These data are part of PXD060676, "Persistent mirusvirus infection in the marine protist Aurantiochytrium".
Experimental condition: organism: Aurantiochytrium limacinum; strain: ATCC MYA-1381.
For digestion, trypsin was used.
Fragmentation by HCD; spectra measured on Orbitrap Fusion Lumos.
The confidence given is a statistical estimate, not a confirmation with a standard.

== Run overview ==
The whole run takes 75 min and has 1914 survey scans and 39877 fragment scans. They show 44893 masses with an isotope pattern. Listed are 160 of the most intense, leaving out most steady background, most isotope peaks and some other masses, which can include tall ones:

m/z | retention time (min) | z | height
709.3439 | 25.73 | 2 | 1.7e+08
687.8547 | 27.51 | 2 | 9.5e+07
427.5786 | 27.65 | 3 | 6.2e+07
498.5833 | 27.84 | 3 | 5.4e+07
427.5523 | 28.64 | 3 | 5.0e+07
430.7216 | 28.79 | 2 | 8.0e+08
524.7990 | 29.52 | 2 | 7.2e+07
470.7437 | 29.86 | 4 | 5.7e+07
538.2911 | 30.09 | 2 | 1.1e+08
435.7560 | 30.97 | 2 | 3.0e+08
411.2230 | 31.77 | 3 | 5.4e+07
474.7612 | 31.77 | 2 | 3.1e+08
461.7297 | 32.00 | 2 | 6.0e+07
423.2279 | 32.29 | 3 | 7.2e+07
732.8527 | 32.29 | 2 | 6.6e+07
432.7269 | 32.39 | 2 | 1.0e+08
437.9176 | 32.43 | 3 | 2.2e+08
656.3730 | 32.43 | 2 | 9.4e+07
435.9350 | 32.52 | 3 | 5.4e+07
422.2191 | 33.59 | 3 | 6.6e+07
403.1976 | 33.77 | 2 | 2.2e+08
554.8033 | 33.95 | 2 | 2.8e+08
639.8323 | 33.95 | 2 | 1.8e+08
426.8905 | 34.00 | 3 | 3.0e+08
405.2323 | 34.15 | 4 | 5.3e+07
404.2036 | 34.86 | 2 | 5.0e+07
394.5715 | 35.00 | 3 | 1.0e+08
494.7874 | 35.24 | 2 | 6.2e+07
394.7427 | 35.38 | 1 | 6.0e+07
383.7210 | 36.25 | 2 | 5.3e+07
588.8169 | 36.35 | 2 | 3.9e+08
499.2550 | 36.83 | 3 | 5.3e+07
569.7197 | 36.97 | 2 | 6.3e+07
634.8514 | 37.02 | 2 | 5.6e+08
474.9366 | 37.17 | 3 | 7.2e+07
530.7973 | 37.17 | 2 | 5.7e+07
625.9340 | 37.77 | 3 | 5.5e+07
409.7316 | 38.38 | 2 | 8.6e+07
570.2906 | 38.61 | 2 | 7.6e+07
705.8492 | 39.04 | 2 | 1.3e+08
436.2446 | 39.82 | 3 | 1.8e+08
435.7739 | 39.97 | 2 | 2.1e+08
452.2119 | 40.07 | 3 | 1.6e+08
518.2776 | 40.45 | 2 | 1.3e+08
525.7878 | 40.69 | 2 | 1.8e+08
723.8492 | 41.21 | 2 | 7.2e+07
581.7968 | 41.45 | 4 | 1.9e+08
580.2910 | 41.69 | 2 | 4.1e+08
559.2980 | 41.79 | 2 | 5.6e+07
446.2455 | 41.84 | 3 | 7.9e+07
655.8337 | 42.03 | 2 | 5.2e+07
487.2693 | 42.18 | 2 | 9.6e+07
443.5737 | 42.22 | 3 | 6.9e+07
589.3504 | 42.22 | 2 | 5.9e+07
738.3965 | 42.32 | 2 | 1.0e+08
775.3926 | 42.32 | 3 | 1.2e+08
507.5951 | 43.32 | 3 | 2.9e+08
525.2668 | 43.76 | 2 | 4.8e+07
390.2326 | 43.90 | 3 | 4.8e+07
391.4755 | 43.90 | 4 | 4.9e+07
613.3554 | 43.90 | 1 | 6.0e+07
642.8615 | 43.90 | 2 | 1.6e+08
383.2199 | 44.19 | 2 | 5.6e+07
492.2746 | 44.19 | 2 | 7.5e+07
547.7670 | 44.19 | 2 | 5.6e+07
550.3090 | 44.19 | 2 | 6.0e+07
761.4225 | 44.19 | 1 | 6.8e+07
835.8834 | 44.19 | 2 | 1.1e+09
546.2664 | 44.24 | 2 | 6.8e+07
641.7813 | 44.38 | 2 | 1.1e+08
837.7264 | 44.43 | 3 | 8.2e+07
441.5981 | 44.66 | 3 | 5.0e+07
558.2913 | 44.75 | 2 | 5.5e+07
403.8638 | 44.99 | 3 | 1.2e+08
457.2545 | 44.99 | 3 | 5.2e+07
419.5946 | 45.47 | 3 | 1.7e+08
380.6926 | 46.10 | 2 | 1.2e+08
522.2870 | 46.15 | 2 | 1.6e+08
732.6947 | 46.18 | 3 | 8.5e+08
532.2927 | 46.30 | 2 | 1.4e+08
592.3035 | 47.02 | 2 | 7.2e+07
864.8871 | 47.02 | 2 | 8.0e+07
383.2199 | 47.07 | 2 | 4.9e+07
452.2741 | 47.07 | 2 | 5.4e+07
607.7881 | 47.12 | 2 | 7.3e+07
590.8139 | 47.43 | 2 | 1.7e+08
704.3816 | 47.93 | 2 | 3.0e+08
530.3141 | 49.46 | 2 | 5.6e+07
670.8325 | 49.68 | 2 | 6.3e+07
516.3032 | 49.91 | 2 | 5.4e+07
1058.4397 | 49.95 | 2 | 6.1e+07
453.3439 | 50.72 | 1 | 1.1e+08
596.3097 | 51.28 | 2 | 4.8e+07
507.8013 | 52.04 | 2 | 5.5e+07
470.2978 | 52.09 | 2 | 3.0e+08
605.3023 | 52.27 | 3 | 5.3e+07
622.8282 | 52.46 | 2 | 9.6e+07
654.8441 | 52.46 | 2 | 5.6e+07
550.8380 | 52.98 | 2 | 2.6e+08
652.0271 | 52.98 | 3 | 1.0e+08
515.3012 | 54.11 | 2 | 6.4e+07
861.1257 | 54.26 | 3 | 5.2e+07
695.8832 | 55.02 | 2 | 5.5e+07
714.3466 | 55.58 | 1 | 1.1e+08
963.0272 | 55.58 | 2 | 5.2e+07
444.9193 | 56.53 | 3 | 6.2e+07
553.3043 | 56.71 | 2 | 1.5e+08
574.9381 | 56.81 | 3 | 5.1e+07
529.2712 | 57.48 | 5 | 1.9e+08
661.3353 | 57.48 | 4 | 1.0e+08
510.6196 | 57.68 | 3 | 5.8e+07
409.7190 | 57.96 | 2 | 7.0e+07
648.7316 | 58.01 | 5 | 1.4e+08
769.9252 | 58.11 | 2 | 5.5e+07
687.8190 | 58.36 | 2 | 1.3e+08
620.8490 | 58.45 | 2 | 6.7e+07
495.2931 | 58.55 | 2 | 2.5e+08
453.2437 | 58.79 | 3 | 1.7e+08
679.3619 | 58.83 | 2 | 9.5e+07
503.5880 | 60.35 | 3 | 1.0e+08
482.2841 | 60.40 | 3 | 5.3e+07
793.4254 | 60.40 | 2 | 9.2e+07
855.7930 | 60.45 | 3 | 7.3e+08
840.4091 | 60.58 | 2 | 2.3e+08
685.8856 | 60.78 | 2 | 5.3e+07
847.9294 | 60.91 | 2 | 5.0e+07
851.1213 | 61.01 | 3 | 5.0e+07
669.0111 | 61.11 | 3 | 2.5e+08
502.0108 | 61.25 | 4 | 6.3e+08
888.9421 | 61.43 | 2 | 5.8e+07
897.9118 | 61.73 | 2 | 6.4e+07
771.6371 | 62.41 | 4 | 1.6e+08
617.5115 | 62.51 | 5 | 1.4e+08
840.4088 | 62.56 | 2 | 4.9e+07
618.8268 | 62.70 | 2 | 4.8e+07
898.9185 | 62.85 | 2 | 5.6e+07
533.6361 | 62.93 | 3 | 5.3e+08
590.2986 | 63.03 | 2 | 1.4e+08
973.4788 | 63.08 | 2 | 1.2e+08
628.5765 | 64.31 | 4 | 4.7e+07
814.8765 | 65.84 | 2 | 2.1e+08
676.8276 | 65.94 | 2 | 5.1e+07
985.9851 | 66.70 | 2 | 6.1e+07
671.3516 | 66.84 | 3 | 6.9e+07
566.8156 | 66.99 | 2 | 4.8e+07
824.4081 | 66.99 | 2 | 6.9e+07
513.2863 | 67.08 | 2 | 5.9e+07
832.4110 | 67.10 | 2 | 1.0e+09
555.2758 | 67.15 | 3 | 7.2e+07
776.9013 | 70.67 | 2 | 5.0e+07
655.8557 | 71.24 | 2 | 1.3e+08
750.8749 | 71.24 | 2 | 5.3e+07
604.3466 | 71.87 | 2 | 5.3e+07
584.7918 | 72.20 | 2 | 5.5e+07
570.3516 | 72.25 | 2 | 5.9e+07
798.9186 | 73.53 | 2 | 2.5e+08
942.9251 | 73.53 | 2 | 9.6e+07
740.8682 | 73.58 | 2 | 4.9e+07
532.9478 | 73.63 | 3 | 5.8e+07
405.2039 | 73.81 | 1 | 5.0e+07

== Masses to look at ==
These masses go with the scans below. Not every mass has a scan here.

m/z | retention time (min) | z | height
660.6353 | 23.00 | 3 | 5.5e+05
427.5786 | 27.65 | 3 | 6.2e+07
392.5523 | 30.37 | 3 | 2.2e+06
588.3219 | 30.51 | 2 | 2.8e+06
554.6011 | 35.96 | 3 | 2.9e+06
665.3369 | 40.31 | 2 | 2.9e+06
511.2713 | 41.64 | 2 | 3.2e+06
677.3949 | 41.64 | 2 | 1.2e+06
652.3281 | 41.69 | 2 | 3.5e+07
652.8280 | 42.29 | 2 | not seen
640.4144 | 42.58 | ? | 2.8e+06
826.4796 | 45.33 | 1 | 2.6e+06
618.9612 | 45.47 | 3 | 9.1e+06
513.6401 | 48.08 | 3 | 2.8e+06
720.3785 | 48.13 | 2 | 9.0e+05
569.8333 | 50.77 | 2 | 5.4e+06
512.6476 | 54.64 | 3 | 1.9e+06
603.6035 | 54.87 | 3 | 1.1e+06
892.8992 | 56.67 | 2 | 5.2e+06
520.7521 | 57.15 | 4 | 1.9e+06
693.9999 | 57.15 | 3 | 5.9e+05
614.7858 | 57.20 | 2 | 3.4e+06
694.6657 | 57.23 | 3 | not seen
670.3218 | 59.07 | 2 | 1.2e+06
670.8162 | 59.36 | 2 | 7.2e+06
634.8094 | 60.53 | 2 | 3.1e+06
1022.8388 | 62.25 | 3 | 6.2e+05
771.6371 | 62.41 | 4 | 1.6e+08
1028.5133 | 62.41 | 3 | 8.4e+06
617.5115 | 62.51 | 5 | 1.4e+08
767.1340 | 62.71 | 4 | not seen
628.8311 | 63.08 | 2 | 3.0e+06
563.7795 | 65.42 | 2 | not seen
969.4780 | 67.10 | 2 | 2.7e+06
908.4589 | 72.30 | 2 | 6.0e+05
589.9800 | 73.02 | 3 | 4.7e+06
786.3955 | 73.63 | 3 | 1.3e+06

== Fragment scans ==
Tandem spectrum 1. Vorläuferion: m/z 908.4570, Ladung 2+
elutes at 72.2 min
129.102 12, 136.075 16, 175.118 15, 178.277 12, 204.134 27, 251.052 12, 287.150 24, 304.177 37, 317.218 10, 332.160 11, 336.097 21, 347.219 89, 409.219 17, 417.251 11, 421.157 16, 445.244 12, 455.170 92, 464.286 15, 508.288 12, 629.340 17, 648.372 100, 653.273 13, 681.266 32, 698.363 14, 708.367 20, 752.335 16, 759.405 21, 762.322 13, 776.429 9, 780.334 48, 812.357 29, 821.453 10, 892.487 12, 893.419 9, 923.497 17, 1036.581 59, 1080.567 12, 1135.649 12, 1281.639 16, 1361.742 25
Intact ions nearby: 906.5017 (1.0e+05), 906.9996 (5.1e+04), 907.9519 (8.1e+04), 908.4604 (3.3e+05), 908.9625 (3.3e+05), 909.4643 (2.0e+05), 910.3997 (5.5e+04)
Best hit: FRC(+47.98)PEVLFQPSFIGK, 90%
Annotation: y_2 +GK 204.13, y_3 +I 317.22, y_4 +F 464.29, y_6 +PS 648.37, y_7 +Q 776.43, y_8 +F 923.50, y_9 +L 1036.58, y_10 +V 1135.65, y_12 +PE 1361.74, b_2 +FR 304.18, b_3 +C(+47.98) 455.17, b_5 +PE 681.27, b_6 +V 780.33, b_7 +L 893.42, y_1-H2O 129.10, y_7-NH3 759.41, b_2-NH3 287.15, b_6-H2O 762.32, a_5 653.27, a_6 752.34, int PSF 332.16, int PSFI 445.24

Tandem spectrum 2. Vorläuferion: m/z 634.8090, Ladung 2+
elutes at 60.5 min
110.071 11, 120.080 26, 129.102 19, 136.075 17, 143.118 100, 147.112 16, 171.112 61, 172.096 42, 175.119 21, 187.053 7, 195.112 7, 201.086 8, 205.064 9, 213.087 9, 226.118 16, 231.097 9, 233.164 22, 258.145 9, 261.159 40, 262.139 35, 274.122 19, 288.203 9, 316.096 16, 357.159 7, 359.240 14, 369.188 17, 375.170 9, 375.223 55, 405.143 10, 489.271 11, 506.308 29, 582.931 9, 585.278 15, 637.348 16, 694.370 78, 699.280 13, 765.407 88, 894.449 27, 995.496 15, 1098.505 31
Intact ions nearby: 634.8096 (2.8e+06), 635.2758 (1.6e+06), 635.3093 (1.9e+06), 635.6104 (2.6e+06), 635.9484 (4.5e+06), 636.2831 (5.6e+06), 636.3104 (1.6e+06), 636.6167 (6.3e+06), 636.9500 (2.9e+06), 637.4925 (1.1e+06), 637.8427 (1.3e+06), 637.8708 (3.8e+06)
Best hit: AVCTEAGMFALR, 99%
Annotation: y_1 +R 175.12, y_2 +L 288.20, y_3 +A 359.24, y_4 +F 506.31, y_5 +M 637.35, y_6 +G 694.37, y_7 +A 765.41, y_8 +E 894.45, y_9 +T 995.50, y_10 +C 1098.51, b_2 +AV 171.11, b_3 +C 274.12, b_4 +T 375.17, b_4-H2O 357.16, a_2 143.12, int CT-H2O 187.05, int EA 201.09, int CT 205.06, int TE-H2O 213.09, int TE 231.10, int CTEA 405.14, imm(F) 120.08

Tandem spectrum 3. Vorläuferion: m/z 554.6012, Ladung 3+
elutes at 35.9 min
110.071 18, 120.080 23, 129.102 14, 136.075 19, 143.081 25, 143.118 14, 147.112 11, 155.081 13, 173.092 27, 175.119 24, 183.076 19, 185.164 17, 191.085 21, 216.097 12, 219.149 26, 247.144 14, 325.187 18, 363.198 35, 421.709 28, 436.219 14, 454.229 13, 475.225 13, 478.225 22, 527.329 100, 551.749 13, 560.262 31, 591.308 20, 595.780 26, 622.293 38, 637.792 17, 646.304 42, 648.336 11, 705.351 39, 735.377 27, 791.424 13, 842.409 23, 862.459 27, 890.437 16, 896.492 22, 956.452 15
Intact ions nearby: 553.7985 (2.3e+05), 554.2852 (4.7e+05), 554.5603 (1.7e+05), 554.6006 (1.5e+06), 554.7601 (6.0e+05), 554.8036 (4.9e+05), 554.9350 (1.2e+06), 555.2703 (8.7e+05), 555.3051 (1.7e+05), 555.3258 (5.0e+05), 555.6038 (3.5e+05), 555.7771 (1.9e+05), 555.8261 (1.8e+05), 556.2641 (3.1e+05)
Best hit: EAGLTAYNHNLDTSR, 99%
Annotation: y_1 +R 175.12, y_3 +TS 363.20, y_4 +D 478.23, y_5 +L 591.31, y_6 +N 705.35, y_7 +H 842.41, y_7++ 421.71, y_8 +N 956.45, y_9++ +Y 560.26, y_10++ +A 595.78, y_11++ +T 646.30, y_9-NH3++ 551.75, y_11-NH3++ 637.79, b_2-H2O 183.08, b_5-H2O 454.23, a_2 173.09, imm(H) 110.07, imm(Y) 136.08

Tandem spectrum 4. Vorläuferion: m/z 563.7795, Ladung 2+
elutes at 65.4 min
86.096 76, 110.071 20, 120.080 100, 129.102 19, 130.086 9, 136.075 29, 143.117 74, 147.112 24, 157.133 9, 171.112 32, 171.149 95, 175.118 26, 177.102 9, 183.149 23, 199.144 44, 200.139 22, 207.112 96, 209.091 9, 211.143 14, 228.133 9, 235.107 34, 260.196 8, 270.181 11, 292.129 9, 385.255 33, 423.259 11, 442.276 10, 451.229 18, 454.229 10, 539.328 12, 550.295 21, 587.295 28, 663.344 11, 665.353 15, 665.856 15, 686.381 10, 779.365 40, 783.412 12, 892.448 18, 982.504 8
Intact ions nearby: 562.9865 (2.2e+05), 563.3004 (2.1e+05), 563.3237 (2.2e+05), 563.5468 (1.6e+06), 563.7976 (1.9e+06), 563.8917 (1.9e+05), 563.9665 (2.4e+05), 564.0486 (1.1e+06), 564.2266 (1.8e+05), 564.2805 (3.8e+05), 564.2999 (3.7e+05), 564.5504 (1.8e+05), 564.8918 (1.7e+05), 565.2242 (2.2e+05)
Best hit: SFINDVFER, 99%
Annotation: y_1 +R 175.12, y_3 +FE 451.23, y_4 +V 550.30, y_6 +ND 779.37, y_7 +I 892.45, b_2 +SF 235.11, a_2 207.11, imm(L/I) 86.10, imm(F) 120.08

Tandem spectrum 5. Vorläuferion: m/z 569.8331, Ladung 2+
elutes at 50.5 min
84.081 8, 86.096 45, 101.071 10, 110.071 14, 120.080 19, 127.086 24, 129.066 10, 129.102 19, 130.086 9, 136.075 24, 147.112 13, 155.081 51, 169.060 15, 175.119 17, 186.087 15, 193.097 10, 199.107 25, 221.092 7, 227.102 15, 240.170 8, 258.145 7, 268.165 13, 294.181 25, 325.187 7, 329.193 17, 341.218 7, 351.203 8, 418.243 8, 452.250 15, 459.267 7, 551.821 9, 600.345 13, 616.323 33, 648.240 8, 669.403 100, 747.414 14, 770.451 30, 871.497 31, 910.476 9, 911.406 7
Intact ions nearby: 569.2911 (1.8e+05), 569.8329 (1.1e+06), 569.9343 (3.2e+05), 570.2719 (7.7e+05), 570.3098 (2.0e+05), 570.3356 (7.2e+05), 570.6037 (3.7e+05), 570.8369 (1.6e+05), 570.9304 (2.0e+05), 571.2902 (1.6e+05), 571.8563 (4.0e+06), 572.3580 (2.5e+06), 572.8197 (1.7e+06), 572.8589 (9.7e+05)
Best hit: GPLTTPLGGGIR, 99%
Annotation: y_1 +R 175.12, y_5 459.27, y_7 +PL 669.40, y_8 +T 770.45, y_9 +T 871.50, b_2 +GP 155.08, b_3 +L 268.17, b_4-H2O 351.20, b_5-H2O 452.25, a_2 127.09, a_3 240.17, int TP 199.11, int PLGG 325.19, imm(L/I) 86.10

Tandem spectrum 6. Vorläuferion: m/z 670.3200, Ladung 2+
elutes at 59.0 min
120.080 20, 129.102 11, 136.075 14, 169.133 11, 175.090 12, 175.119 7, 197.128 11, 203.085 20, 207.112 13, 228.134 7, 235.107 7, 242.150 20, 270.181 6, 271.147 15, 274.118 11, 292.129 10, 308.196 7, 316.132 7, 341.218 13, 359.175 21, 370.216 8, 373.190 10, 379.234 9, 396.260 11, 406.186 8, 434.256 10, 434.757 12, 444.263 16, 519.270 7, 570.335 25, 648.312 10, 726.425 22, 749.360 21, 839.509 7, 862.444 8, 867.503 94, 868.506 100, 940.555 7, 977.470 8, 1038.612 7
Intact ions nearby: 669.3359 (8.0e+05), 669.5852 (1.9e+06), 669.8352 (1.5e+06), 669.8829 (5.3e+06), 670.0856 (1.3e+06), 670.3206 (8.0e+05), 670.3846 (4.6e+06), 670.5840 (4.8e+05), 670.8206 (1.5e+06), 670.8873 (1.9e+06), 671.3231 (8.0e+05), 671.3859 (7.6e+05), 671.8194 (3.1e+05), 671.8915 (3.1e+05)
Best hit: FSGADITEICQR, 75%; alternatively FSGADLTEICQR, 20%
The I/L forms fit the peaks equally well.
Annotation (first sequence): y_1 +R 175.12, y_3 +CQ 406.19, y_4 +I 519.27, y_5 +E 648.31, y_6 +T 749.36, y_7 +I 862.44, y_8 +D 977.47, b_2 +FS 235.11, b_3 +G 292.13, b_3-H2O 274.12, a_2 207.11, imm(F) 120.08

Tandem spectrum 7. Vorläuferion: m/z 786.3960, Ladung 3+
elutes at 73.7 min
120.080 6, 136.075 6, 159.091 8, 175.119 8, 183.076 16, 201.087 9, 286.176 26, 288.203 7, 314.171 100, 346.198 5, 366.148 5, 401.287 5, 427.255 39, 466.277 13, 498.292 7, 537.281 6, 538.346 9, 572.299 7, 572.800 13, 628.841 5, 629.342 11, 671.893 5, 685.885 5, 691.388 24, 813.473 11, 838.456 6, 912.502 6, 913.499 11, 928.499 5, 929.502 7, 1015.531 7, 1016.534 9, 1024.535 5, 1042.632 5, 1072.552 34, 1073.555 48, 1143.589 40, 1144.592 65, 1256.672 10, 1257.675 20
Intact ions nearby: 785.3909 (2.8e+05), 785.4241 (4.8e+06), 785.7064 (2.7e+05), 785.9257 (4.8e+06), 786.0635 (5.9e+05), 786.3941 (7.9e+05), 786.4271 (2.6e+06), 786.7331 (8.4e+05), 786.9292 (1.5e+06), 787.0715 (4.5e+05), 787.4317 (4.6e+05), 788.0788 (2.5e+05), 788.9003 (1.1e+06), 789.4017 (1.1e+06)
Best hit: ALESGQLAGYAGDVWFPQPPPR with an M+1 precursor, 90%
Annotation: y_1 +R 175.12, y_4 +PPP 466.28, y_6 +PQ 691.39, y_6++ 346.20, y_7 +F 838.46, y_8 +W 1024.54, b_3 +ALE 314.17, a_3 286.18, imm(F) 120.08, imm(Y) 136.08, imm(W) 159.09

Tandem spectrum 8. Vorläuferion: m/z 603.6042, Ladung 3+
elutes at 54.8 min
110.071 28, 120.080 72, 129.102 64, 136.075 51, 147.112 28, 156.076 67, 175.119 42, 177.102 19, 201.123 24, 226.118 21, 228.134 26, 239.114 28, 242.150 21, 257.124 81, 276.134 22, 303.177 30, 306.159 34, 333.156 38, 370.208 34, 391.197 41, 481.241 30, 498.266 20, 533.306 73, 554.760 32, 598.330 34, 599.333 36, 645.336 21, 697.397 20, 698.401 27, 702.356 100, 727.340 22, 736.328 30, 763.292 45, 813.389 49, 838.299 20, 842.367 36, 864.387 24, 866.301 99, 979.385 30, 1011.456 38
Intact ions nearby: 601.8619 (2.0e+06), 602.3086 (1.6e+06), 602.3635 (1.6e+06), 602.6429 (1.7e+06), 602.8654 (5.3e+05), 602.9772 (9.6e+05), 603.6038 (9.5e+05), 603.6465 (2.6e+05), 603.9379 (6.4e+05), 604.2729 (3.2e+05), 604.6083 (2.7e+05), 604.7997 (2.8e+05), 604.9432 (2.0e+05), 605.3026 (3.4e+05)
Best hit: KEAESCDCLQGFQITH, 50%; alternatively KEAESCDCLQGFQLTH, 50%
The I/L forms fit the peaks equally well.
Annotation (first sequence): y_1 +H 156.08, y_2 +T 257.12, y_3 +I 370.21, y_4 +Q 498.27, y_5 +F 645.34, y_6 +G 702.36, b_7 763.29, b_8 +C 866.30, b_9 +L 979.39, y_2-H2O 239.11, y_4-NH3 481.24, y_7-NH3 813.39, int LQ 242.15, int FQ 276.13, int QGF 333.16, imm(H) 110.07, imm(F) 120.08

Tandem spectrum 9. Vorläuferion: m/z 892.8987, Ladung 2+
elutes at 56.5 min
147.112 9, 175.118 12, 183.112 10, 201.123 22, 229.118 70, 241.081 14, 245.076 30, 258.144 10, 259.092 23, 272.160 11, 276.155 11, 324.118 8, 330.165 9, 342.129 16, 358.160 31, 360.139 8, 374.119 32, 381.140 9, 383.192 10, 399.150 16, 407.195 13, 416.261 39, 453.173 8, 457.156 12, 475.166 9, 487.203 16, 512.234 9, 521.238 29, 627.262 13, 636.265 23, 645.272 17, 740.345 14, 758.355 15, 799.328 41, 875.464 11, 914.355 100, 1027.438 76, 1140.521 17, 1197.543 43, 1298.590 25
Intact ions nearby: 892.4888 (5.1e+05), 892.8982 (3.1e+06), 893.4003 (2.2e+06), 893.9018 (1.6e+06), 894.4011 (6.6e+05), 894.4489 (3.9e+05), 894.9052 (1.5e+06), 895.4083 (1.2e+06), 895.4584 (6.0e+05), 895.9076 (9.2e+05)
Best hit: LDEETGLIDYDNMEK, 99%
Annotation: y_1 +K 147.11, y_2 +E 276.16, y_3 +M 407.20, y_4 +N 521.24, y_5 +D 636.27, y_6 +Y 799.33, y_7 +D 914.36, y_8 +I 1027.44, y_9 +L 1140.52, y_10 +G 1197.54, y_11 +T 1298.59, b_2 +LD 229.12, b_3 +E 358.16, b_4 +E 487.20, b_6 +TG 645.27, b_7 +L 758.36, y_2-H2O 258.14, b_6-H2O 627.26, b_7-H2O 740.35, a_2 201.12, a_3 330.17, int EE-H2O 241.08, int DE 245.08, int EE 259.09, int TGL 272.16, int EET-H2O 342.13, int EET 360.14, int DEE 374.12, int DEET 475.17

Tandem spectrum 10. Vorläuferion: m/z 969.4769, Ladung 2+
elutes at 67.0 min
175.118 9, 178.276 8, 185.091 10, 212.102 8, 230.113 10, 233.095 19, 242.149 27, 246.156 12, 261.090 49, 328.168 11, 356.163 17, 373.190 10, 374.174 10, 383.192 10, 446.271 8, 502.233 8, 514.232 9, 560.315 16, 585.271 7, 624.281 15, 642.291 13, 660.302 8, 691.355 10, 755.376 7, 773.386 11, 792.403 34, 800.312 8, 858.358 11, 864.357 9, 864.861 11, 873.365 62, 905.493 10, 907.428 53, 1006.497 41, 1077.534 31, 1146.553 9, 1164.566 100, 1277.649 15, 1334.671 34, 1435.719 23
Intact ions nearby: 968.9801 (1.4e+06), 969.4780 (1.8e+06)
Best hit: EMIQTGISAVDTMNSIAR with an M+1 precursor, 99%
Annotation: y_1 +R 175.12, y_2 +A 246.16, y_4 +SI 446.27, y_5 +N 560.32, y_6 +M 691.36, y_7 +T 792.40, y_8 +D 907.43, y_9 +V 1006.50, y_10 +A 1077.53, y_11 +S 1164.57, y_12 +I 1277.65, y_13 +G 1334.67, y_14 +T 1435.72, b_2 +EM 261.09, b_3 +I 374.17, b_4 +Q 502.23, b_6 +TG 660.30, b_7 +I 773.39, y_11-H2O 1146.55, b_3-H2O 356.16, b_5-H2O 585.27, b_6-H2O 642.29, b_7-H2O 755.38, a_2 233.10, int QT-H2O 212.10, int QT 230.11, int IQ 242.15, int MIQ 373.19

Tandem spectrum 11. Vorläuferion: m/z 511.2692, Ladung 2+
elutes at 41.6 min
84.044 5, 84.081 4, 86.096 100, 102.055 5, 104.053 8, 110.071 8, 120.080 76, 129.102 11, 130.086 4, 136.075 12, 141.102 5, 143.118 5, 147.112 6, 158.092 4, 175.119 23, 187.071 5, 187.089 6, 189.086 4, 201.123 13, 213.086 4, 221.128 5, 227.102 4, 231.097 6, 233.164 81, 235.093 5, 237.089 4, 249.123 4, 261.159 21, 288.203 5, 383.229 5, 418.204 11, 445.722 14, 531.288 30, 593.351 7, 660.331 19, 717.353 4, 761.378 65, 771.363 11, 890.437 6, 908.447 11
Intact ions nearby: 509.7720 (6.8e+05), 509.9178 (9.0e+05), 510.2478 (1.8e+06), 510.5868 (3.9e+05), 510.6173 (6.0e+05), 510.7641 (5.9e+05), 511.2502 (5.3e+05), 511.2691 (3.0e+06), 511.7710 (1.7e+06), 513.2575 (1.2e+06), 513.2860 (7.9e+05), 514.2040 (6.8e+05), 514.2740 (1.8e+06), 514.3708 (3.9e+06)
Best hit: IFTELNER, 99%
Annotation: y_1 +R 175.12, y_3 +NE 418.20, y_4 +L 531.29, y_5 +E 660.33, y_6 +T 761.38, y_7 +F 908.45, b_2 +IF 261.16, y_1-NH3 158.09, y_7-H2O 890.44, y_7-H2O++ 445.72, a_2 233.16, int TE-H2O 213.09, int FT-CO 221.13, int TE 231.10, int FT 249.12, imm(E-H2O) 84.04, imm(L/I) 86.10, imm(E) 102.06, imm(F) 120.08

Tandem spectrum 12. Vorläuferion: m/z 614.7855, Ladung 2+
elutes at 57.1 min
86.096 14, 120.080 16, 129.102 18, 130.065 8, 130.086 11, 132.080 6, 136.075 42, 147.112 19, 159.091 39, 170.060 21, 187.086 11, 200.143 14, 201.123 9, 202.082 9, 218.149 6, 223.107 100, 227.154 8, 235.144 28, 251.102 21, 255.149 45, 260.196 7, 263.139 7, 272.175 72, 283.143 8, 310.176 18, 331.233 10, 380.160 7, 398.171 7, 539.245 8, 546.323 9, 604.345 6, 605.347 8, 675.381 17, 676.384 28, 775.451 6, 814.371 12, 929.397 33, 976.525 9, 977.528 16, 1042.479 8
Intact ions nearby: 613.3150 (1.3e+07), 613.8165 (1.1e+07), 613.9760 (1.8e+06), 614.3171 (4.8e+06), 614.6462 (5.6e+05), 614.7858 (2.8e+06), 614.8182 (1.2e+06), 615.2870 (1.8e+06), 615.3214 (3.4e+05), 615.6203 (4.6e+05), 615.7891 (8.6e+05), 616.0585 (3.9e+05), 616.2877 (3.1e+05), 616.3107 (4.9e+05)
Best hit: WIDFQNDYK, 99%
Annotation: y_1 +K 147.11, y_2 +Y 310.18, y_4 +ND 539.25, y_6 +FQ 814.37, y_7 +D 929.40, y_8 +I 1042.48, y_1-H2O 129.10, y_1-NH3 130.09, a_2 272.18, imm(L/I) 86.10, imm(F) 120.08, imm(Y) 136.08, imm(W) 159.09

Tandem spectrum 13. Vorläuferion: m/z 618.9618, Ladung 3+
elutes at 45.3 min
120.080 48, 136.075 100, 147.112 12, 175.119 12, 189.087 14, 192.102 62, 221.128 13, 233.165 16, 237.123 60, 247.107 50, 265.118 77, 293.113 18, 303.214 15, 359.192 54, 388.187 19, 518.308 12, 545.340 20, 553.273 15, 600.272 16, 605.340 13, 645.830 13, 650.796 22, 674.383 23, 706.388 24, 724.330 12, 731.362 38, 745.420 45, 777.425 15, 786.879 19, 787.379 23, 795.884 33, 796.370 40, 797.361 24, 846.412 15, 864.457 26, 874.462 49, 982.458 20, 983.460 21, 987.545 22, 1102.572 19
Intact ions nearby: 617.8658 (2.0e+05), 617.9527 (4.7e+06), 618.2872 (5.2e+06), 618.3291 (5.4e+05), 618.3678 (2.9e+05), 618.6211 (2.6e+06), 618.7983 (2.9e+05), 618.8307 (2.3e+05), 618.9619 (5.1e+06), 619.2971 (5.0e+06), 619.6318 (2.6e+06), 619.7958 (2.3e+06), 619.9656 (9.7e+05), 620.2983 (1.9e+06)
Best hit: EYLFTSESVNEGHPDK with an M+3 precursor, 85%; alternatively something else, 15%
Annotation: y_1 +K 147.11, y_3 +PD 359.19, y_9 982.46, b_2 +EY 293.11, b_3-H2O 388.19, a_2 265.12, imm(F) 120.08, imm(Y) 136.08, y_9 isotope 983.46

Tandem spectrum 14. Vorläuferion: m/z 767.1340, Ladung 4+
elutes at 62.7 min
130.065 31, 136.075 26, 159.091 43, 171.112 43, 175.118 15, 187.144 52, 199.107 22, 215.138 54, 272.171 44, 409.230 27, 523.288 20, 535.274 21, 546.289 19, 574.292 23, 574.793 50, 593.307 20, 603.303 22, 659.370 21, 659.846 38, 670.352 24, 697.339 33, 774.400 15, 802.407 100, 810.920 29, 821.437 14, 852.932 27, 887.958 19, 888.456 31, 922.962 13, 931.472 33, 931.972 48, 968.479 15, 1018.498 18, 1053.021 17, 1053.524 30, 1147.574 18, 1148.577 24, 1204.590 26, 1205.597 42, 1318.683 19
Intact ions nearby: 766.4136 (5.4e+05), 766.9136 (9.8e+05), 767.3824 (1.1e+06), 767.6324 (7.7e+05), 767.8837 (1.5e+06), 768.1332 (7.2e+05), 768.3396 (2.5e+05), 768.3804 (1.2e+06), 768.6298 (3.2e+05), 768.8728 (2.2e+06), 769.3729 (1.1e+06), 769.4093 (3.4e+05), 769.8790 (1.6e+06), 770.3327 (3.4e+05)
Best hit: TPPAGVFYQGWSAT(-18.01)PIANGSLGHDIHHPR, 80%; alternatively something else, 20%
Annotation: y_1 +R 175.12, y_2 +P 272.17, y_3 +H 409.23, y_4 +H 546.29, y_5 +I 659.37, y_6 +D 774.40, y_8 +GH 968.48, y_15++ 810.92, y_17++ +AT(-18.01) 887.96, y_18++ +S 931.47, y_20++ +GW 1053.02, b_2 +TP 199.11, b_6 523.29, b_7 +F 670.35, b_10 +YQG 1018.50, y_13-NH3++ 697.34, y_15-NH3++ 802.41, y_18-NH3++ 922.96, a_2 171.11, imm(Y) 136.08, imm(W) 159.09, y_17++ isotope 888.46, y_18++ isotope 931.97, y_20++ isotope 1053.52

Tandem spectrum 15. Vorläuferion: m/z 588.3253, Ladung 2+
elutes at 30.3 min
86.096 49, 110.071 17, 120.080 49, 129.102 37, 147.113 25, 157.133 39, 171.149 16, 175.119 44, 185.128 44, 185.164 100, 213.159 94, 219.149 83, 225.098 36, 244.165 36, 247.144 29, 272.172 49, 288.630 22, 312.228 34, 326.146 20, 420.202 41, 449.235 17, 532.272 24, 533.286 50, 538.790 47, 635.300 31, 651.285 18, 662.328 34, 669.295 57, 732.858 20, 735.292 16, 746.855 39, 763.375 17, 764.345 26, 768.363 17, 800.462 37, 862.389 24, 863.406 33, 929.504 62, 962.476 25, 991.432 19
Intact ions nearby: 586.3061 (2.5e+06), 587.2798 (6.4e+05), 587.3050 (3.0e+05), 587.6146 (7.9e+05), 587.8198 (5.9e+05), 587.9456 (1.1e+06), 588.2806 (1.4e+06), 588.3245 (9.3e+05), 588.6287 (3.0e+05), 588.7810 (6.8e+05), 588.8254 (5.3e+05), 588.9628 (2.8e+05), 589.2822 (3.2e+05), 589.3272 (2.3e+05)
Best hit: VFEGERPLTK, 80%; alternatively something else, 20%
Annotation: y_1 +K 147.11, y_7 800.46, y_8 +E 929.50, y_9++ +F 538.79, b_2 +VF 247.14, y_1-H2O 129.10, a_2 219.15, imm(L/I) 86.10, imm(F) 120.08

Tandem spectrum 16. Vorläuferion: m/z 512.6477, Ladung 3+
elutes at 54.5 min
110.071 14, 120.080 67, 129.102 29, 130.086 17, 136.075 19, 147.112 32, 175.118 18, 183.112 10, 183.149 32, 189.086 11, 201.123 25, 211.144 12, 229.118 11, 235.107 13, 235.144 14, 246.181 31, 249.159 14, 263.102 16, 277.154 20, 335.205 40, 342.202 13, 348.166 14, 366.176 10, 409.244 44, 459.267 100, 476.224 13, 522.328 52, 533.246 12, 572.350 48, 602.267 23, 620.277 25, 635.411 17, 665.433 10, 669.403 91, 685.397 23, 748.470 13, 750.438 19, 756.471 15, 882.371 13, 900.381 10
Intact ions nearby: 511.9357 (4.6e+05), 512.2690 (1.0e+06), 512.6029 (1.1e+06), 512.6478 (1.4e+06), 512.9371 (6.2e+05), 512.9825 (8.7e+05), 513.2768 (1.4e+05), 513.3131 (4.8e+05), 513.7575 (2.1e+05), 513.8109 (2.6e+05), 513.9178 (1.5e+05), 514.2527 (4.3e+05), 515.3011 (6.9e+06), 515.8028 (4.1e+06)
Against scan 5, this peptide measures about 397.27 Da heavier. The peaks in common include that scan's y_1, y_5 and y_7. Moved by the same mass: that scan's b_3 to 665.43 (b_7 here).
Best hit: VGIKGPLTTPLGGGIR, 90%
Annotation: y_1 +R 175.12, y_5 459.27, y_6 +L 572.35, y_7 +P 669.40, y_7++ 335.21, b_7 665.43, b_8-H2O 748.47, a_2 129.10

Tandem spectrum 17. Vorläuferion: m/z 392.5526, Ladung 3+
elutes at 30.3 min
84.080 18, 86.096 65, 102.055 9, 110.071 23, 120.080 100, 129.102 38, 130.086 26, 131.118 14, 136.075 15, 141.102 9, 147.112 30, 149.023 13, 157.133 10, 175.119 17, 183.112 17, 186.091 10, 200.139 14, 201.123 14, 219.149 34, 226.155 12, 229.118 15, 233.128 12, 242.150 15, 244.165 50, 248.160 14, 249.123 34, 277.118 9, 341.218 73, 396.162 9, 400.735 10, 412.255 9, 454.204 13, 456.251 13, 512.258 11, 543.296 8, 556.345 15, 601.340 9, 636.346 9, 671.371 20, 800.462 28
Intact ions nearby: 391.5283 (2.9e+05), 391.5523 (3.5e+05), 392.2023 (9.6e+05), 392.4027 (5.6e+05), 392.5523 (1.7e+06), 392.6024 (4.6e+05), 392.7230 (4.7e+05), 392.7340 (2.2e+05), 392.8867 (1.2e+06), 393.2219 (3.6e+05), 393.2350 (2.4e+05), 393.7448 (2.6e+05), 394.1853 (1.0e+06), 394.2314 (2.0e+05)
Best hit: VFEGERPLTK, 70%; alternatively something else, 30%
Annotation: y_1 +K 147.11, y_2 +T 248.16, y_7 800.46, y_7++ 400.74, y_1-H2O 129.10, y_1-NH3 130.09, y_8-H2O++ 456.25, a_2 219.15, imm(K-NH3) 84.08, imm(L/I) 86.10, imm(E) 102.06, imm(F) 120.08

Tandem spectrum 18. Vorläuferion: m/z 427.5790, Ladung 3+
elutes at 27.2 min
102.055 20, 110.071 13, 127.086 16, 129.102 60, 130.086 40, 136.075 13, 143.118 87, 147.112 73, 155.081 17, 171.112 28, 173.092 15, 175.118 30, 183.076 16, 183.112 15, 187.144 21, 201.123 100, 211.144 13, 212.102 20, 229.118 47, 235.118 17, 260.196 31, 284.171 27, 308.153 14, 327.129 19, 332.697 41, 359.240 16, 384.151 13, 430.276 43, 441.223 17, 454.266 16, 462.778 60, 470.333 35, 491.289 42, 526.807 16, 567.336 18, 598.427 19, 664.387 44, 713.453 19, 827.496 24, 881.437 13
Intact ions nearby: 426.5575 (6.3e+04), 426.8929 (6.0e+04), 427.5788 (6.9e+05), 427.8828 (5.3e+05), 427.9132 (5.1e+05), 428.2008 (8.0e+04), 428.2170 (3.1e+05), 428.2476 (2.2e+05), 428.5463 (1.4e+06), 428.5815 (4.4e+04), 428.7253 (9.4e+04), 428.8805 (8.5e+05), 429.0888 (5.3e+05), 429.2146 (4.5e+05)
Best hit: no reliable match

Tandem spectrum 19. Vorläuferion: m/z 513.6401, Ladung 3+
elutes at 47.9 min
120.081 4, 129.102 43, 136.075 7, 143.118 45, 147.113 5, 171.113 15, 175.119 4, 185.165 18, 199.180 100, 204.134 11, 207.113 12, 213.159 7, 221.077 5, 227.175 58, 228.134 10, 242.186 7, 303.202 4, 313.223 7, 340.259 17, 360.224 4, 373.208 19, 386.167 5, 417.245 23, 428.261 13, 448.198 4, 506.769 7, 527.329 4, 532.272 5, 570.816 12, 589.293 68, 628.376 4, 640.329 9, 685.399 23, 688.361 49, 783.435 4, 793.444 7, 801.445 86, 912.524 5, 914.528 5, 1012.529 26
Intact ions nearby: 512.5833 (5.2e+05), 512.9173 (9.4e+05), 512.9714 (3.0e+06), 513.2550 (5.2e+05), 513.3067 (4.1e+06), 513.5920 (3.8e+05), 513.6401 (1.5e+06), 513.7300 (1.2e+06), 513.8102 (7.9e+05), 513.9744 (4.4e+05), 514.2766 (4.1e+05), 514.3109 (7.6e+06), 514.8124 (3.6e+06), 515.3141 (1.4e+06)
Best hit: AVILKPSELNVPEK with an M+2 precursor, 85%; alternatively something else, 15%
Annotation: y_1 +K 147.11, y_3 +PE 373.21, y_9 1012.53, y_9++ 506.77, y_10++ +K 570.82, b_2 +AV 171.11, y_1-H2O 129.10, b_6-NH3++ 303.20, a_2 143.12

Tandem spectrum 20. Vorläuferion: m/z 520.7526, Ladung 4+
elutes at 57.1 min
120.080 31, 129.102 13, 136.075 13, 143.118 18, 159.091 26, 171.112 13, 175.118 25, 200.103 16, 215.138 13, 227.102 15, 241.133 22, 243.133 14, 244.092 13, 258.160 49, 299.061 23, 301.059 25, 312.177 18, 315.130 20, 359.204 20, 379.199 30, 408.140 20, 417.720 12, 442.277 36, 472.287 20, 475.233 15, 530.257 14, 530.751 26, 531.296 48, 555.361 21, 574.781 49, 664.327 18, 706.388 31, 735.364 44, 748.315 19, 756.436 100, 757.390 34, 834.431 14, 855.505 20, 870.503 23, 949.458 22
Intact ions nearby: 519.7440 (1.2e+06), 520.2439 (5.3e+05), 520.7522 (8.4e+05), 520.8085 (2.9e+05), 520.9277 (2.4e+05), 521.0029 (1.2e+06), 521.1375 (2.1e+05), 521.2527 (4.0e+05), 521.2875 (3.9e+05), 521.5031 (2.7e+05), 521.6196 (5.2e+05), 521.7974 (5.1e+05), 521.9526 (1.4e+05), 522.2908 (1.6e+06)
Best hit: IEGADFDALAQDVATNHHR, 99%
Annotation: y_1 +R 175.12, y_2 +H 312.18, y_5 +TNH 664.33, y_6 +A 735.36, y_7 +V 834.43, y_7++ 417.72, y_8 +D 949.46, y_8++ 475.23, y_10++ +AQ 574.78, b_2 +IE 243.13, b_7 748.32, y_9-H2O++ 530.26, y_9-NH3++ 530.75, a_2 215.14, int GAD 244.09, int AQD 315.13, imm(F) 120.08

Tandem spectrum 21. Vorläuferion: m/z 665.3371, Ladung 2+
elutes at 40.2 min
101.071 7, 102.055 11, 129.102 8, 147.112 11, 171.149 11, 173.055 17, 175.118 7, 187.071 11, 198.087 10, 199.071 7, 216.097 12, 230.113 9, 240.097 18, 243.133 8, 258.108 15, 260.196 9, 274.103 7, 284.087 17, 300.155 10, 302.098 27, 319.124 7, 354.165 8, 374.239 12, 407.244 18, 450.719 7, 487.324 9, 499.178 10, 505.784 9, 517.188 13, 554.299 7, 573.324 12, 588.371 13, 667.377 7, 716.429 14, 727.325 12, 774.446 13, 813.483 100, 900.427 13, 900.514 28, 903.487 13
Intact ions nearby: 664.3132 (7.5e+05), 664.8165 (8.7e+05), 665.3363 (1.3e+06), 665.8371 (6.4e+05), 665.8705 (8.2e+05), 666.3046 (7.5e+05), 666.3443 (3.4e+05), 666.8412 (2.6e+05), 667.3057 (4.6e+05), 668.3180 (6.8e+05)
Best hit: DGEQSPGATLNLK, 99%
Annotation: y_1 +K 147.11, y_2 +L 260.20, y_3 +N 374.24, y_4 +L 487.32, y_5 +T 588.37, y_7 +GA 716.43, y_8 +P 813.48, y_8++ 407.24, y_9 +S 900.51, b_2 +DG 173.06, b_3 +E 302.10, b_5 +QS 517.19, y_1-H2O 129.10, y_10-H2O++ 505.78, b_3-H2O 284.09, b_5-H2O 499.18, a_3 274.10, int GE 187.07, int QS-H2O 198.09, int QS 216.10, int GAT 230.11, int EQ-H2O 240.10, int EQ 258.11, imm(Q) 101.07, imm(E) 102.06

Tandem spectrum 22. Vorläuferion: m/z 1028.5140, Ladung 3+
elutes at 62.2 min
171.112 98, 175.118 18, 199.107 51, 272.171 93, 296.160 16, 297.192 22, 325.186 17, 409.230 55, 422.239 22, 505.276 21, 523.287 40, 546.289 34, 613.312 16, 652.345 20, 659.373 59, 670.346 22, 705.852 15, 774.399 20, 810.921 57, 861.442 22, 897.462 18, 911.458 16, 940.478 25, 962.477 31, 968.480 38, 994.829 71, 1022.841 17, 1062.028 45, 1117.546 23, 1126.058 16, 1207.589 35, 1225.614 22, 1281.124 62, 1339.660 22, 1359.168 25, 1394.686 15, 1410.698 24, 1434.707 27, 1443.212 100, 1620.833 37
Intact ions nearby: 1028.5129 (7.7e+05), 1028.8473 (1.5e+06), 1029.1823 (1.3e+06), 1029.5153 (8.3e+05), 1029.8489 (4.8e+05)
Best hit: TPPAGVFYQGWSATPIANGSLGHDIHHPR, 99%
Annotation: y_1 +R 175.12, y_2 +P 272.17, y_3 +H 409.23, y_4 +H 546.29, y_5 +I 659.37, y_6 +D 774.40, y_7 +H 911.46, y_8 +G 968.48, y_11 +GSL 1225.61, y_11++ 613.31, y_12 +N 1339.66, y_13 +A 1410.70, y_13++ 705.85, y_15 +PI 1620.83, y_15++ 810.92, y_16++ +T 861.44, y_18++ +SA 940.48, y_20++ +GW 1062.03, y_21++ +Q 1126.06, y_22++ +Y 1207.59, y_23++ +F 1281.12, y_25++ +GV 1359.17, y_26++ +A 1394.69, y_27++ +P 1443.21, y_27+++ 962.48, y_28+++ +P 994.83, b_2 +TP 199.11, b_3 +P 296.16, b_6 +AGV 523.29, y_21-NH3++ 1117.55, y_27-NH3++ 1434.71, b_6-H2O 505.28, b_7-H2O 652.35, a_2 171.11, prec-NH3+++ 1022.84, int PAGV 325.19, int PPAGV 422.24

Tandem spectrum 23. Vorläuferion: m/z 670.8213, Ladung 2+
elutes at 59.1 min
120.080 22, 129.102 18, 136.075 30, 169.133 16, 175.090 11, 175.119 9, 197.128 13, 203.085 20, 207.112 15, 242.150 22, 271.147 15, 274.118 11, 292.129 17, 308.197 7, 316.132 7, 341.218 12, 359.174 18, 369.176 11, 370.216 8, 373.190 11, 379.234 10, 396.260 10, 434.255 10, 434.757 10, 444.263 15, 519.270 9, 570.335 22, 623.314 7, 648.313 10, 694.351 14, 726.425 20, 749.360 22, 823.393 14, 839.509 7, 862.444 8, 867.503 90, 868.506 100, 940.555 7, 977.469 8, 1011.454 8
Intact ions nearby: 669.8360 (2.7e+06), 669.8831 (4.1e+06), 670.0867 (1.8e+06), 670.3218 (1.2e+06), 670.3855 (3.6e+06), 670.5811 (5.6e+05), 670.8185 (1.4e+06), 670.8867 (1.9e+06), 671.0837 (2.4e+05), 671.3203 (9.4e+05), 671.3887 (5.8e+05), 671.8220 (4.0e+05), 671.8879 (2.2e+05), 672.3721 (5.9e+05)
Best hit: FSGADITEICQR with an M+1 precursor, 65%; alternatively FSGADLTEICQR with an M+1 precursor, 30%
The I/L forms fit the peaks equally well.
Annotation (first sequence): y_1 +R 175.12, y_4 +ICQ 519.27, y_5 +E 648.31, y_6 +T 749.36, y_7 +I 862.44, y_8 +D 977.47, b_3 +FSG 292.13, b_3-H2O 274.12, a_2 207.11, imm(F) 120.08

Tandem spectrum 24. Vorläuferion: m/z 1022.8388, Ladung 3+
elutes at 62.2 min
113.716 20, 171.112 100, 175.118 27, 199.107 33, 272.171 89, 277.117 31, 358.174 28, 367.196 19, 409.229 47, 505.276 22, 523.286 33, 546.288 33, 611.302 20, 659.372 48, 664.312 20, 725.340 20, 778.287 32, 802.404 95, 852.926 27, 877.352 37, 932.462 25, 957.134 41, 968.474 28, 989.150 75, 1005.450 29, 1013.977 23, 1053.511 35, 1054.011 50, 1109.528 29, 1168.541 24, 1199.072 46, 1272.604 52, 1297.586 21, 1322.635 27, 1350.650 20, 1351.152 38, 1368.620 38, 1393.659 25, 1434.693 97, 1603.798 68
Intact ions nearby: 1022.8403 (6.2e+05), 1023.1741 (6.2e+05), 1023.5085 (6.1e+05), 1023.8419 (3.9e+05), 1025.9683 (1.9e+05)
Compared with scan 22, the neutral mass is about 17.03 Da lighter. The peaks in common include that scan's b_2, b_6, y_1, y_2, y_3, y_4, y_5 and y_8. Moved by the same mass, divided by the ion's charge: scan 22's y_12 to 1322.64, y_13 to 1393.66, y_15 to 1603.80, y_15++ to 802.40, y_16++ to 852.93.
Best hit: TPPAGVFYQGWSATPIAN(-17.03)GSLGHDIHHPR, 70%; alternatively something else, 30%
Annotation: y_1 +R 175.12, y_2 +P 272.17, y_3 +H 409.23, y_4 +H 546.29, y_5 +I 659.37, y_8 +GHD 968.47, y_12 1322.64, y_13 +A 1393.66, y_15 +PI 1603.80, y_15++ 802.40, y_16++ +T 852.93, y_20++ 1053.51, y_22++ +YQ 1199.07, y_23++ +F 1272.60, y_25++ +GV 1350.65, y_27++ +PA 1434.69, y_28+++ +P 989.15, b_2 +TP 199.11, b_4 +PA 367.20, b_6 +GV 523.29, b_6-H2O 505.28, a_2 171.11, y_20++ isotope 1054.01, y_25++ isotope 1351.15

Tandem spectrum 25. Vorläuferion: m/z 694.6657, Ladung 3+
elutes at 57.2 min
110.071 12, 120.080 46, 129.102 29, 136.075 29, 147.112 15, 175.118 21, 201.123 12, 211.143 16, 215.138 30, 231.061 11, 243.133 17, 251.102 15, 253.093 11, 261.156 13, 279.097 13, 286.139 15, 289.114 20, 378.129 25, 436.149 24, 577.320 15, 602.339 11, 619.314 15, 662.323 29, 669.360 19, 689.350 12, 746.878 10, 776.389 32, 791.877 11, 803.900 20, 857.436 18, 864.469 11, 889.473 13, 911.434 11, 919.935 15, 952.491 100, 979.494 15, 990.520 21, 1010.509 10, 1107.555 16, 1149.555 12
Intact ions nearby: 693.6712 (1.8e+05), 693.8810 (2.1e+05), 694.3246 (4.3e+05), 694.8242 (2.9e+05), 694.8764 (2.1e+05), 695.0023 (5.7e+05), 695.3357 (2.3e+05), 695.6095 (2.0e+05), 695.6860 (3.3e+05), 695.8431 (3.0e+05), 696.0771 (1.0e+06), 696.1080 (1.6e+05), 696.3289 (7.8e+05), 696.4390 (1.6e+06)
Best hit: IEGADFDALAQDVATN(+0.98)HHR with an M+1 precursor, 20%; alternatively IEGADFDALAQ(+0.98)DVATNHHR with an M+1 precursor, 5%; alternatively something else, 75%
Annotation (first sequence): y_1 +R 175.12, y_10 1149.56, y_17++ 919.94, b_2 +IE 243.13, a_2 215.14, imm(H) 110.07, imm(F) 120.08

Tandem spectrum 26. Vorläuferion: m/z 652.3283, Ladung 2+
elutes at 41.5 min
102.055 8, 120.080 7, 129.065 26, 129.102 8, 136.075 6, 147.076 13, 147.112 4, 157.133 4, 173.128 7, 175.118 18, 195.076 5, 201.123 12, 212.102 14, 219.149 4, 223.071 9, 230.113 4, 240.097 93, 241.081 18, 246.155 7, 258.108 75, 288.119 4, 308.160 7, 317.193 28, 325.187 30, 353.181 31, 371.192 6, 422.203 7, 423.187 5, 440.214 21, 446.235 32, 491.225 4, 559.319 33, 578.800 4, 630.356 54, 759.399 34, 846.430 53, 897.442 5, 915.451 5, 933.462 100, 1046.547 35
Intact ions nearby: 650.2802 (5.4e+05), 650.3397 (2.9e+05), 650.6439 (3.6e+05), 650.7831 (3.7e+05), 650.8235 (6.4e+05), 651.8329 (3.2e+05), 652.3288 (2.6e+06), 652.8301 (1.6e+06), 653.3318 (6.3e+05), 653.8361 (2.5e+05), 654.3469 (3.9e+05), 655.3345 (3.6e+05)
Best hit: EQISSEALEAAR, 50%; alternatively EQLSSEALEAAR, 50%
The I/L forms fit the peaks equally well.
Annotation (first sequence): y_1 +R 175.12, y_2 +A 246.16, y_3 +A 317.19, y_4 +E 446.24, y_5 +L 559.32, y_6 +A 630.36, y_7 +E 759.40, y_8 +S 846.43, y_9 +S 933.46, y_10 +I 1046.55, b_2 +EQ 258.11, b_3 +I 371.19, y_9-H2O 915.45, y_11-H2O++ 578.80, b_2-H2O 240.10, b_2-NH3 241.08, b_3-H2O 353.18, b_4-H2O 440.21, a_1 102.06, a_2 230.11, int IS-CO 173.13, int IS 201.12, int SEA 288.12

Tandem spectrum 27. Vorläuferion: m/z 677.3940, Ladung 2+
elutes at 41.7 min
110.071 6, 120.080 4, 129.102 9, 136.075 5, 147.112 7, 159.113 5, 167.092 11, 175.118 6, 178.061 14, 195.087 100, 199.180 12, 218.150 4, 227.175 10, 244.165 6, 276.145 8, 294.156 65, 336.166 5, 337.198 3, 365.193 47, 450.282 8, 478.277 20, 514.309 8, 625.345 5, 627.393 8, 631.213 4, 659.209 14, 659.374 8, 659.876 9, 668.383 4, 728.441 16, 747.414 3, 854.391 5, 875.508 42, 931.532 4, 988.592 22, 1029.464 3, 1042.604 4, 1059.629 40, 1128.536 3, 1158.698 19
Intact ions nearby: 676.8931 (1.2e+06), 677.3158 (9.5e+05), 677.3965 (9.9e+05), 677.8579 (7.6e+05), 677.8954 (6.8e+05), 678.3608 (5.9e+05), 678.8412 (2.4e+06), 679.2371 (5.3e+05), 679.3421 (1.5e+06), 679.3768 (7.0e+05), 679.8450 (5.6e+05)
Best hit: GHVAIFTLNRPK with an M+1 precursor, 99%
Annotation: y_1 +K 147.11, y_2 +P 244.17, y_4 +NR 514.31, y_5 +L 627.39, y_6 +T 728.44, y_7 +F 875.51, y_8 +I 988.59, y_9 +A 1059.63, y_10 +V 1158.70, b_2 +GH 195.09, b_3 +V 294.16, b_4 +A 365.19, b_5 +I 478.28, b_6 +F 625.35, y_1-H2O 129.10, y_9-NH3 1042.60, b_3-H2O 276.15, a_2 167.09, a_4 337.20, a_5 450.28, prec-NH3++ 668.38, imm(H) 110.07, imm(F) 120.08

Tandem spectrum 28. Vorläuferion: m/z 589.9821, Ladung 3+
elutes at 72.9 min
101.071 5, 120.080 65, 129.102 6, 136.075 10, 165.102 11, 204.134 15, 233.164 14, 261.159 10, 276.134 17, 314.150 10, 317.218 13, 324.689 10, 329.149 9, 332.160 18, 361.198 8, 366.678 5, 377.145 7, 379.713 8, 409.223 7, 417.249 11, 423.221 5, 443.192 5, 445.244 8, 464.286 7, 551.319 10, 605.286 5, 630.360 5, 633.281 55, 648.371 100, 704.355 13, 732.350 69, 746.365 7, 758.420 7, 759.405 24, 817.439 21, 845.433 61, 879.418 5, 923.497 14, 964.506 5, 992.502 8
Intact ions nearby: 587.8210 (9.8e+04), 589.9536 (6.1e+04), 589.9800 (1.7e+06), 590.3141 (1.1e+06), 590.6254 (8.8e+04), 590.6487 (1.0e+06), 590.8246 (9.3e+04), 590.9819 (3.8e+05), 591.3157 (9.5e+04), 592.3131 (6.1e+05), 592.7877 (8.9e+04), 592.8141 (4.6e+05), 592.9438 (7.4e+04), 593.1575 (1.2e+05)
Relative to scan 1, this peptide measures about 47.97 Da lighter. The peaks in common include scan 1's y_2, y_3, y_4, y_6 and y_8. Moved by the same mass: scan 1's b_5 to 633.28, b_6 to 732.35, b_7 to 845.43.
Best hit: FRCPEVLFQPSFIGK, 99%
Annotation: y_2 +GK 204.13, y_3 +I 317.22, y_4 +F 464.29, y_5 +S 551.32, y_6 +P 648.37, y_6++ 324.69, y_8 +FQ 923.50, b_5 633.28, b_6 +V 732.35, b_6++ 366.68, b_7 +L 845.43, b_7++ 423.22, b_8 +F 992.50, y_1-H2O 129.10, y_6-H2O 630.36, y_7-H2O 758.42, y_7-NH3 759.41, y_7-H2O++ 379.71, a_5 605.29, a_6 704.36, a_7 817.44, a_8 964.51, int LF-CO 233.16, int LF 261.16, int FQ 276.13, int PSF-H2O 314.15, int PSF 332.16, int PSFI 445.24, imm(Q) 101.07, imm(F) 120.08

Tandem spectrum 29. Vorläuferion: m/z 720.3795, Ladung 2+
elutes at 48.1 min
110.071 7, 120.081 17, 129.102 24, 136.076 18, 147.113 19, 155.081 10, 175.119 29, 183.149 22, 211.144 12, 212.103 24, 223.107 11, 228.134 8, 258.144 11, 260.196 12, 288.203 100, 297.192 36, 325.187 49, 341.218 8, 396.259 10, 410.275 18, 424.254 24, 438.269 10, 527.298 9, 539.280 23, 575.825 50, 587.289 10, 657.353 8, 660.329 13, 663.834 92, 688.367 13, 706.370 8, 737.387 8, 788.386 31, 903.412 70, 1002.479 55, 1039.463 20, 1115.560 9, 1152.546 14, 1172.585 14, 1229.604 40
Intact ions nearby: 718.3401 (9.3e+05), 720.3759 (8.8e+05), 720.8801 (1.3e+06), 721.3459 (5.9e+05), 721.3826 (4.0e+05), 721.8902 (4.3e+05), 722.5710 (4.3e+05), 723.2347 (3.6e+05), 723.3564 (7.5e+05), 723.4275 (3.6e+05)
Best hit: LPGGLVDQQEDLR, 99%
Annotation: y_1 +R 175.12, y_2 +L 288.20, y_5 +QED 660.33, y_6 +Q 788.39, y_7 +D 903.41, y_8 +V 1002.48, y_9 +L 1115.56, y_10 +G 1172.59, y_11 +G 1229.60, y_12++ +P 663.83, b_2 +LP 211.14, b_4 +GG 325.19, b_5 +L 438.27, b_11 1152.55, a_2 183.15, a_4 297.19, a_5 410.28, int PG 155.08, int PGG 212.10, int GGL 228.13, int PGGLV 424.25, int PGGLVD 539.28

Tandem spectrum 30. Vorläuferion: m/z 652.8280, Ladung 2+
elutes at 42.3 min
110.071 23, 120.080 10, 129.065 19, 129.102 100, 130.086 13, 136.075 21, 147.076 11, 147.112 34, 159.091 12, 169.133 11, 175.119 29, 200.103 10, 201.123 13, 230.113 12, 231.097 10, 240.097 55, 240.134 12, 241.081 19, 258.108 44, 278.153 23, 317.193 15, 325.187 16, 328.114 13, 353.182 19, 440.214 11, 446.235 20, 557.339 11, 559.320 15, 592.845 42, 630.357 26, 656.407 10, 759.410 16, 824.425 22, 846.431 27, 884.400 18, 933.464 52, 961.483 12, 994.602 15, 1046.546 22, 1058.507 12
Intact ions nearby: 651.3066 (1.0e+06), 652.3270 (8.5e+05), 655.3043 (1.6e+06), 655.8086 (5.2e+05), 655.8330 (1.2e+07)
Best hit: EQISSEALEAAR with an M+1 precursor, 99%
Annotation: y_1 +R 175.12, y_3 +AA 317.19, y_4 +E 446.24, y_5 +L 559.32, y_6 +A 630.36, y_8 +SE 846.43, y_9 +S 933.46, y_10 +I 1046.55, b_2 +EQ 258.11, b_10 1058.51, b_2-H2O 240.10, b_2-NH3 241.08, b_3-H2O 353.18, b_4-H2O 440.21, a_2 230.11, int IS 201.12

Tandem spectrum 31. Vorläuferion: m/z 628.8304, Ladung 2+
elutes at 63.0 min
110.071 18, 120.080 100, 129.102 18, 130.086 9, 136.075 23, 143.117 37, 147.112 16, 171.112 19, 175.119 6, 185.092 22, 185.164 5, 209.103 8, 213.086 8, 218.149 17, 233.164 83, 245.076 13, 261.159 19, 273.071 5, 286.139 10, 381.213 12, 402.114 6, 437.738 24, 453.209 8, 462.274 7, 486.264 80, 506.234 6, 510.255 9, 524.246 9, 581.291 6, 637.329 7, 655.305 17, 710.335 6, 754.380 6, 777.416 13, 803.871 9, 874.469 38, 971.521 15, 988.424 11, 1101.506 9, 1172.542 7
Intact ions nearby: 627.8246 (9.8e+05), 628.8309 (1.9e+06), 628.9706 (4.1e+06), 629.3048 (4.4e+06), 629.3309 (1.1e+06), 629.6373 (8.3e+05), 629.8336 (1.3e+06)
Best hit: GIDPPSLDMLAK, 99%
Annotation: y_1 +K 147.11, y_2 +A 218.15, y_4 +ML 462.27, y_7 +SLD 777.42, y_8 +P 874.47, y_8++ 437.74, y_9 +P 971.52, y_9++ 486.26, b_2 +GI 171.11, b_3 +D 286.14, y_1-H2O 129.10, y_1-NH3 130.09, a_2 143.12, int PPSLD 510.26

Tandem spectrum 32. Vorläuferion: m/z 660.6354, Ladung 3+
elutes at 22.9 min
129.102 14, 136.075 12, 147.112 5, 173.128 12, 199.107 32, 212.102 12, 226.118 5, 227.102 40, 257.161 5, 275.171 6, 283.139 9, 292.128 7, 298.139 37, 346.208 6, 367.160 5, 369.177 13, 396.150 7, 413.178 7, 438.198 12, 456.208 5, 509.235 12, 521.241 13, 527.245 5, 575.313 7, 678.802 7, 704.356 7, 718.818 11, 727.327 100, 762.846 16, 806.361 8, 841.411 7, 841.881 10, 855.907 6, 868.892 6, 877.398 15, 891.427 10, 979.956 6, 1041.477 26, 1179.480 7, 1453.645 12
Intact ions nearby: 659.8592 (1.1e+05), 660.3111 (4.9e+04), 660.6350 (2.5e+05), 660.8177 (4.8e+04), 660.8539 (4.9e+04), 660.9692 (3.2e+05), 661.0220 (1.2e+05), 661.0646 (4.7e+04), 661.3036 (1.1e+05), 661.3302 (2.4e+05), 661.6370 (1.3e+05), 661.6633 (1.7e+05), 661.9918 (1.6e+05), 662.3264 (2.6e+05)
Best hit: PEAASAPGSGNPCHEASAAQK, 99%
Annotation: y_1 +K 147.11, y_2 +Q 275.17, y_3 +A 346.21, y_6 +ASA 575.31, y_7 +E 704.36, y_8 +H 841.41, y_10 +PC 1041.48, y_10++ 521.24, y_14++ 678.80, y_15 +P 1453.65, y_15++ 727.33, y_16++ +A 762.85, y_17++ +S 806.36, y_18++ +A 841.88, y_19++ +A 877.40, b_2 +PE 227.10, b_3 +A 298.14, b_4 +A 369.18, b_5 +S 456.21, b_6 +A 527.25, y_1-H2O 129.10, y_2-H2O 257.16, y_15-NH3++ 718.82, y_19-NH3++ 868.89, b_5-H2O 438.20, b_6-H2O 509.24, a_2 199.11, int NP 212.10, int APG 226.12, int PGSGN 413.18

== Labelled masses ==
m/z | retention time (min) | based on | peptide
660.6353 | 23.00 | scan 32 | PEAASAPGSGNPCHEASAAQK
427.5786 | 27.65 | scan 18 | no label
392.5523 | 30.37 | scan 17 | VFEGERPLTK (uncertain)
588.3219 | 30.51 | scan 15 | VFEGERPLTK (uncertain)
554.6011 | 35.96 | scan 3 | EAGLTAYNHNLDTSR
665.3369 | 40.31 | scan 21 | DGEQSPGATLNLK
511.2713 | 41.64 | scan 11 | IFTELNER
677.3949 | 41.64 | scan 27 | GHVAIFTLNRPK with an M+1 precursor
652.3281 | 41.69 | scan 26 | EQISSEALEAAR (I or L uncertain)
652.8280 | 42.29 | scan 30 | EQISSEALEAAR with an M+1 precursor
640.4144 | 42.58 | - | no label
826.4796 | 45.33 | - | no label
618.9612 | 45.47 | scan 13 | EYLFTSESVNEGHPDK with an M+3 precursor
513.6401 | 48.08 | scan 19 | AVILKPSELNVPEK with an M+2 precursor
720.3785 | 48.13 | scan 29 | LPGGLVDQQEDLR
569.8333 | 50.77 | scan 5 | GPLTTPLGGGIR
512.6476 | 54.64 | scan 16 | VGIKGPLTTPLGGGIR
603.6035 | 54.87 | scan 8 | KEAESCDCLQGFQITH (I or L uncertain)
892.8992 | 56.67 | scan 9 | LDEETGLIDYDNMEK
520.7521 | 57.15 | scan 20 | IEGADFDALAQDVATNHHR
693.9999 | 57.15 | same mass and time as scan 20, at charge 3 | IEGADFDALAQDVATNHHR
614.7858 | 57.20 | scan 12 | WIDFQNDYK
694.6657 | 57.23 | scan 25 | IEGADFDALAQDVATN(+0.98)HHR with an M+1 precursor (only a guess)
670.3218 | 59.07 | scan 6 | FSGADITEICQR (I or L uncertain)
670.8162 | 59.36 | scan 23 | FSGADITEICQR with an M+1 precursor (I or L uncertain)
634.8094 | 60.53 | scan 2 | AVCTEAGMFALR
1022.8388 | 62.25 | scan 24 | TPPAGVFYQGWSATPIAN(-17.03)GSLGHDIHHPR (uncertain)
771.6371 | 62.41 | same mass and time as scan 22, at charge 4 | TPPAGVFYQGWSATPIANGSLGHDIHHPR
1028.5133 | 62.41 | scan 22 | TPPAGVFYQGWSATPIANGSLGHDIHHPR
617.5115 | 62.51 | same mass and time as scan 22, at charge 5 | TPPAGVFYQGWSATPIANGSLGHDIHHPR
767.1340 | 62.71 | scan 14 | TPPAGVFYQGWSAT(-18.01)PIANGSLGHDIHHPR (uncertain)
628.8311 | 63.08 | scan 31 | GIDPPSLDMLAK
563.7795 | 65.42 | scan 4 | SFINDVFER
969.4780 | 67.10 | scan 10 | EMIQTGISAVDTMNSIAR with an M+1 precursor
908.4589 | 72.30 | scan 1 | FRC(+47.98)PEVLFQPSFIGK
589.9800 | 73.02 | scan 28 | FRCPEVLFQPSFIGK
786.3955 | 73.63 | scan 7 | ALESGQLAGYAGDVWFPQPPPR with an M+1 precursor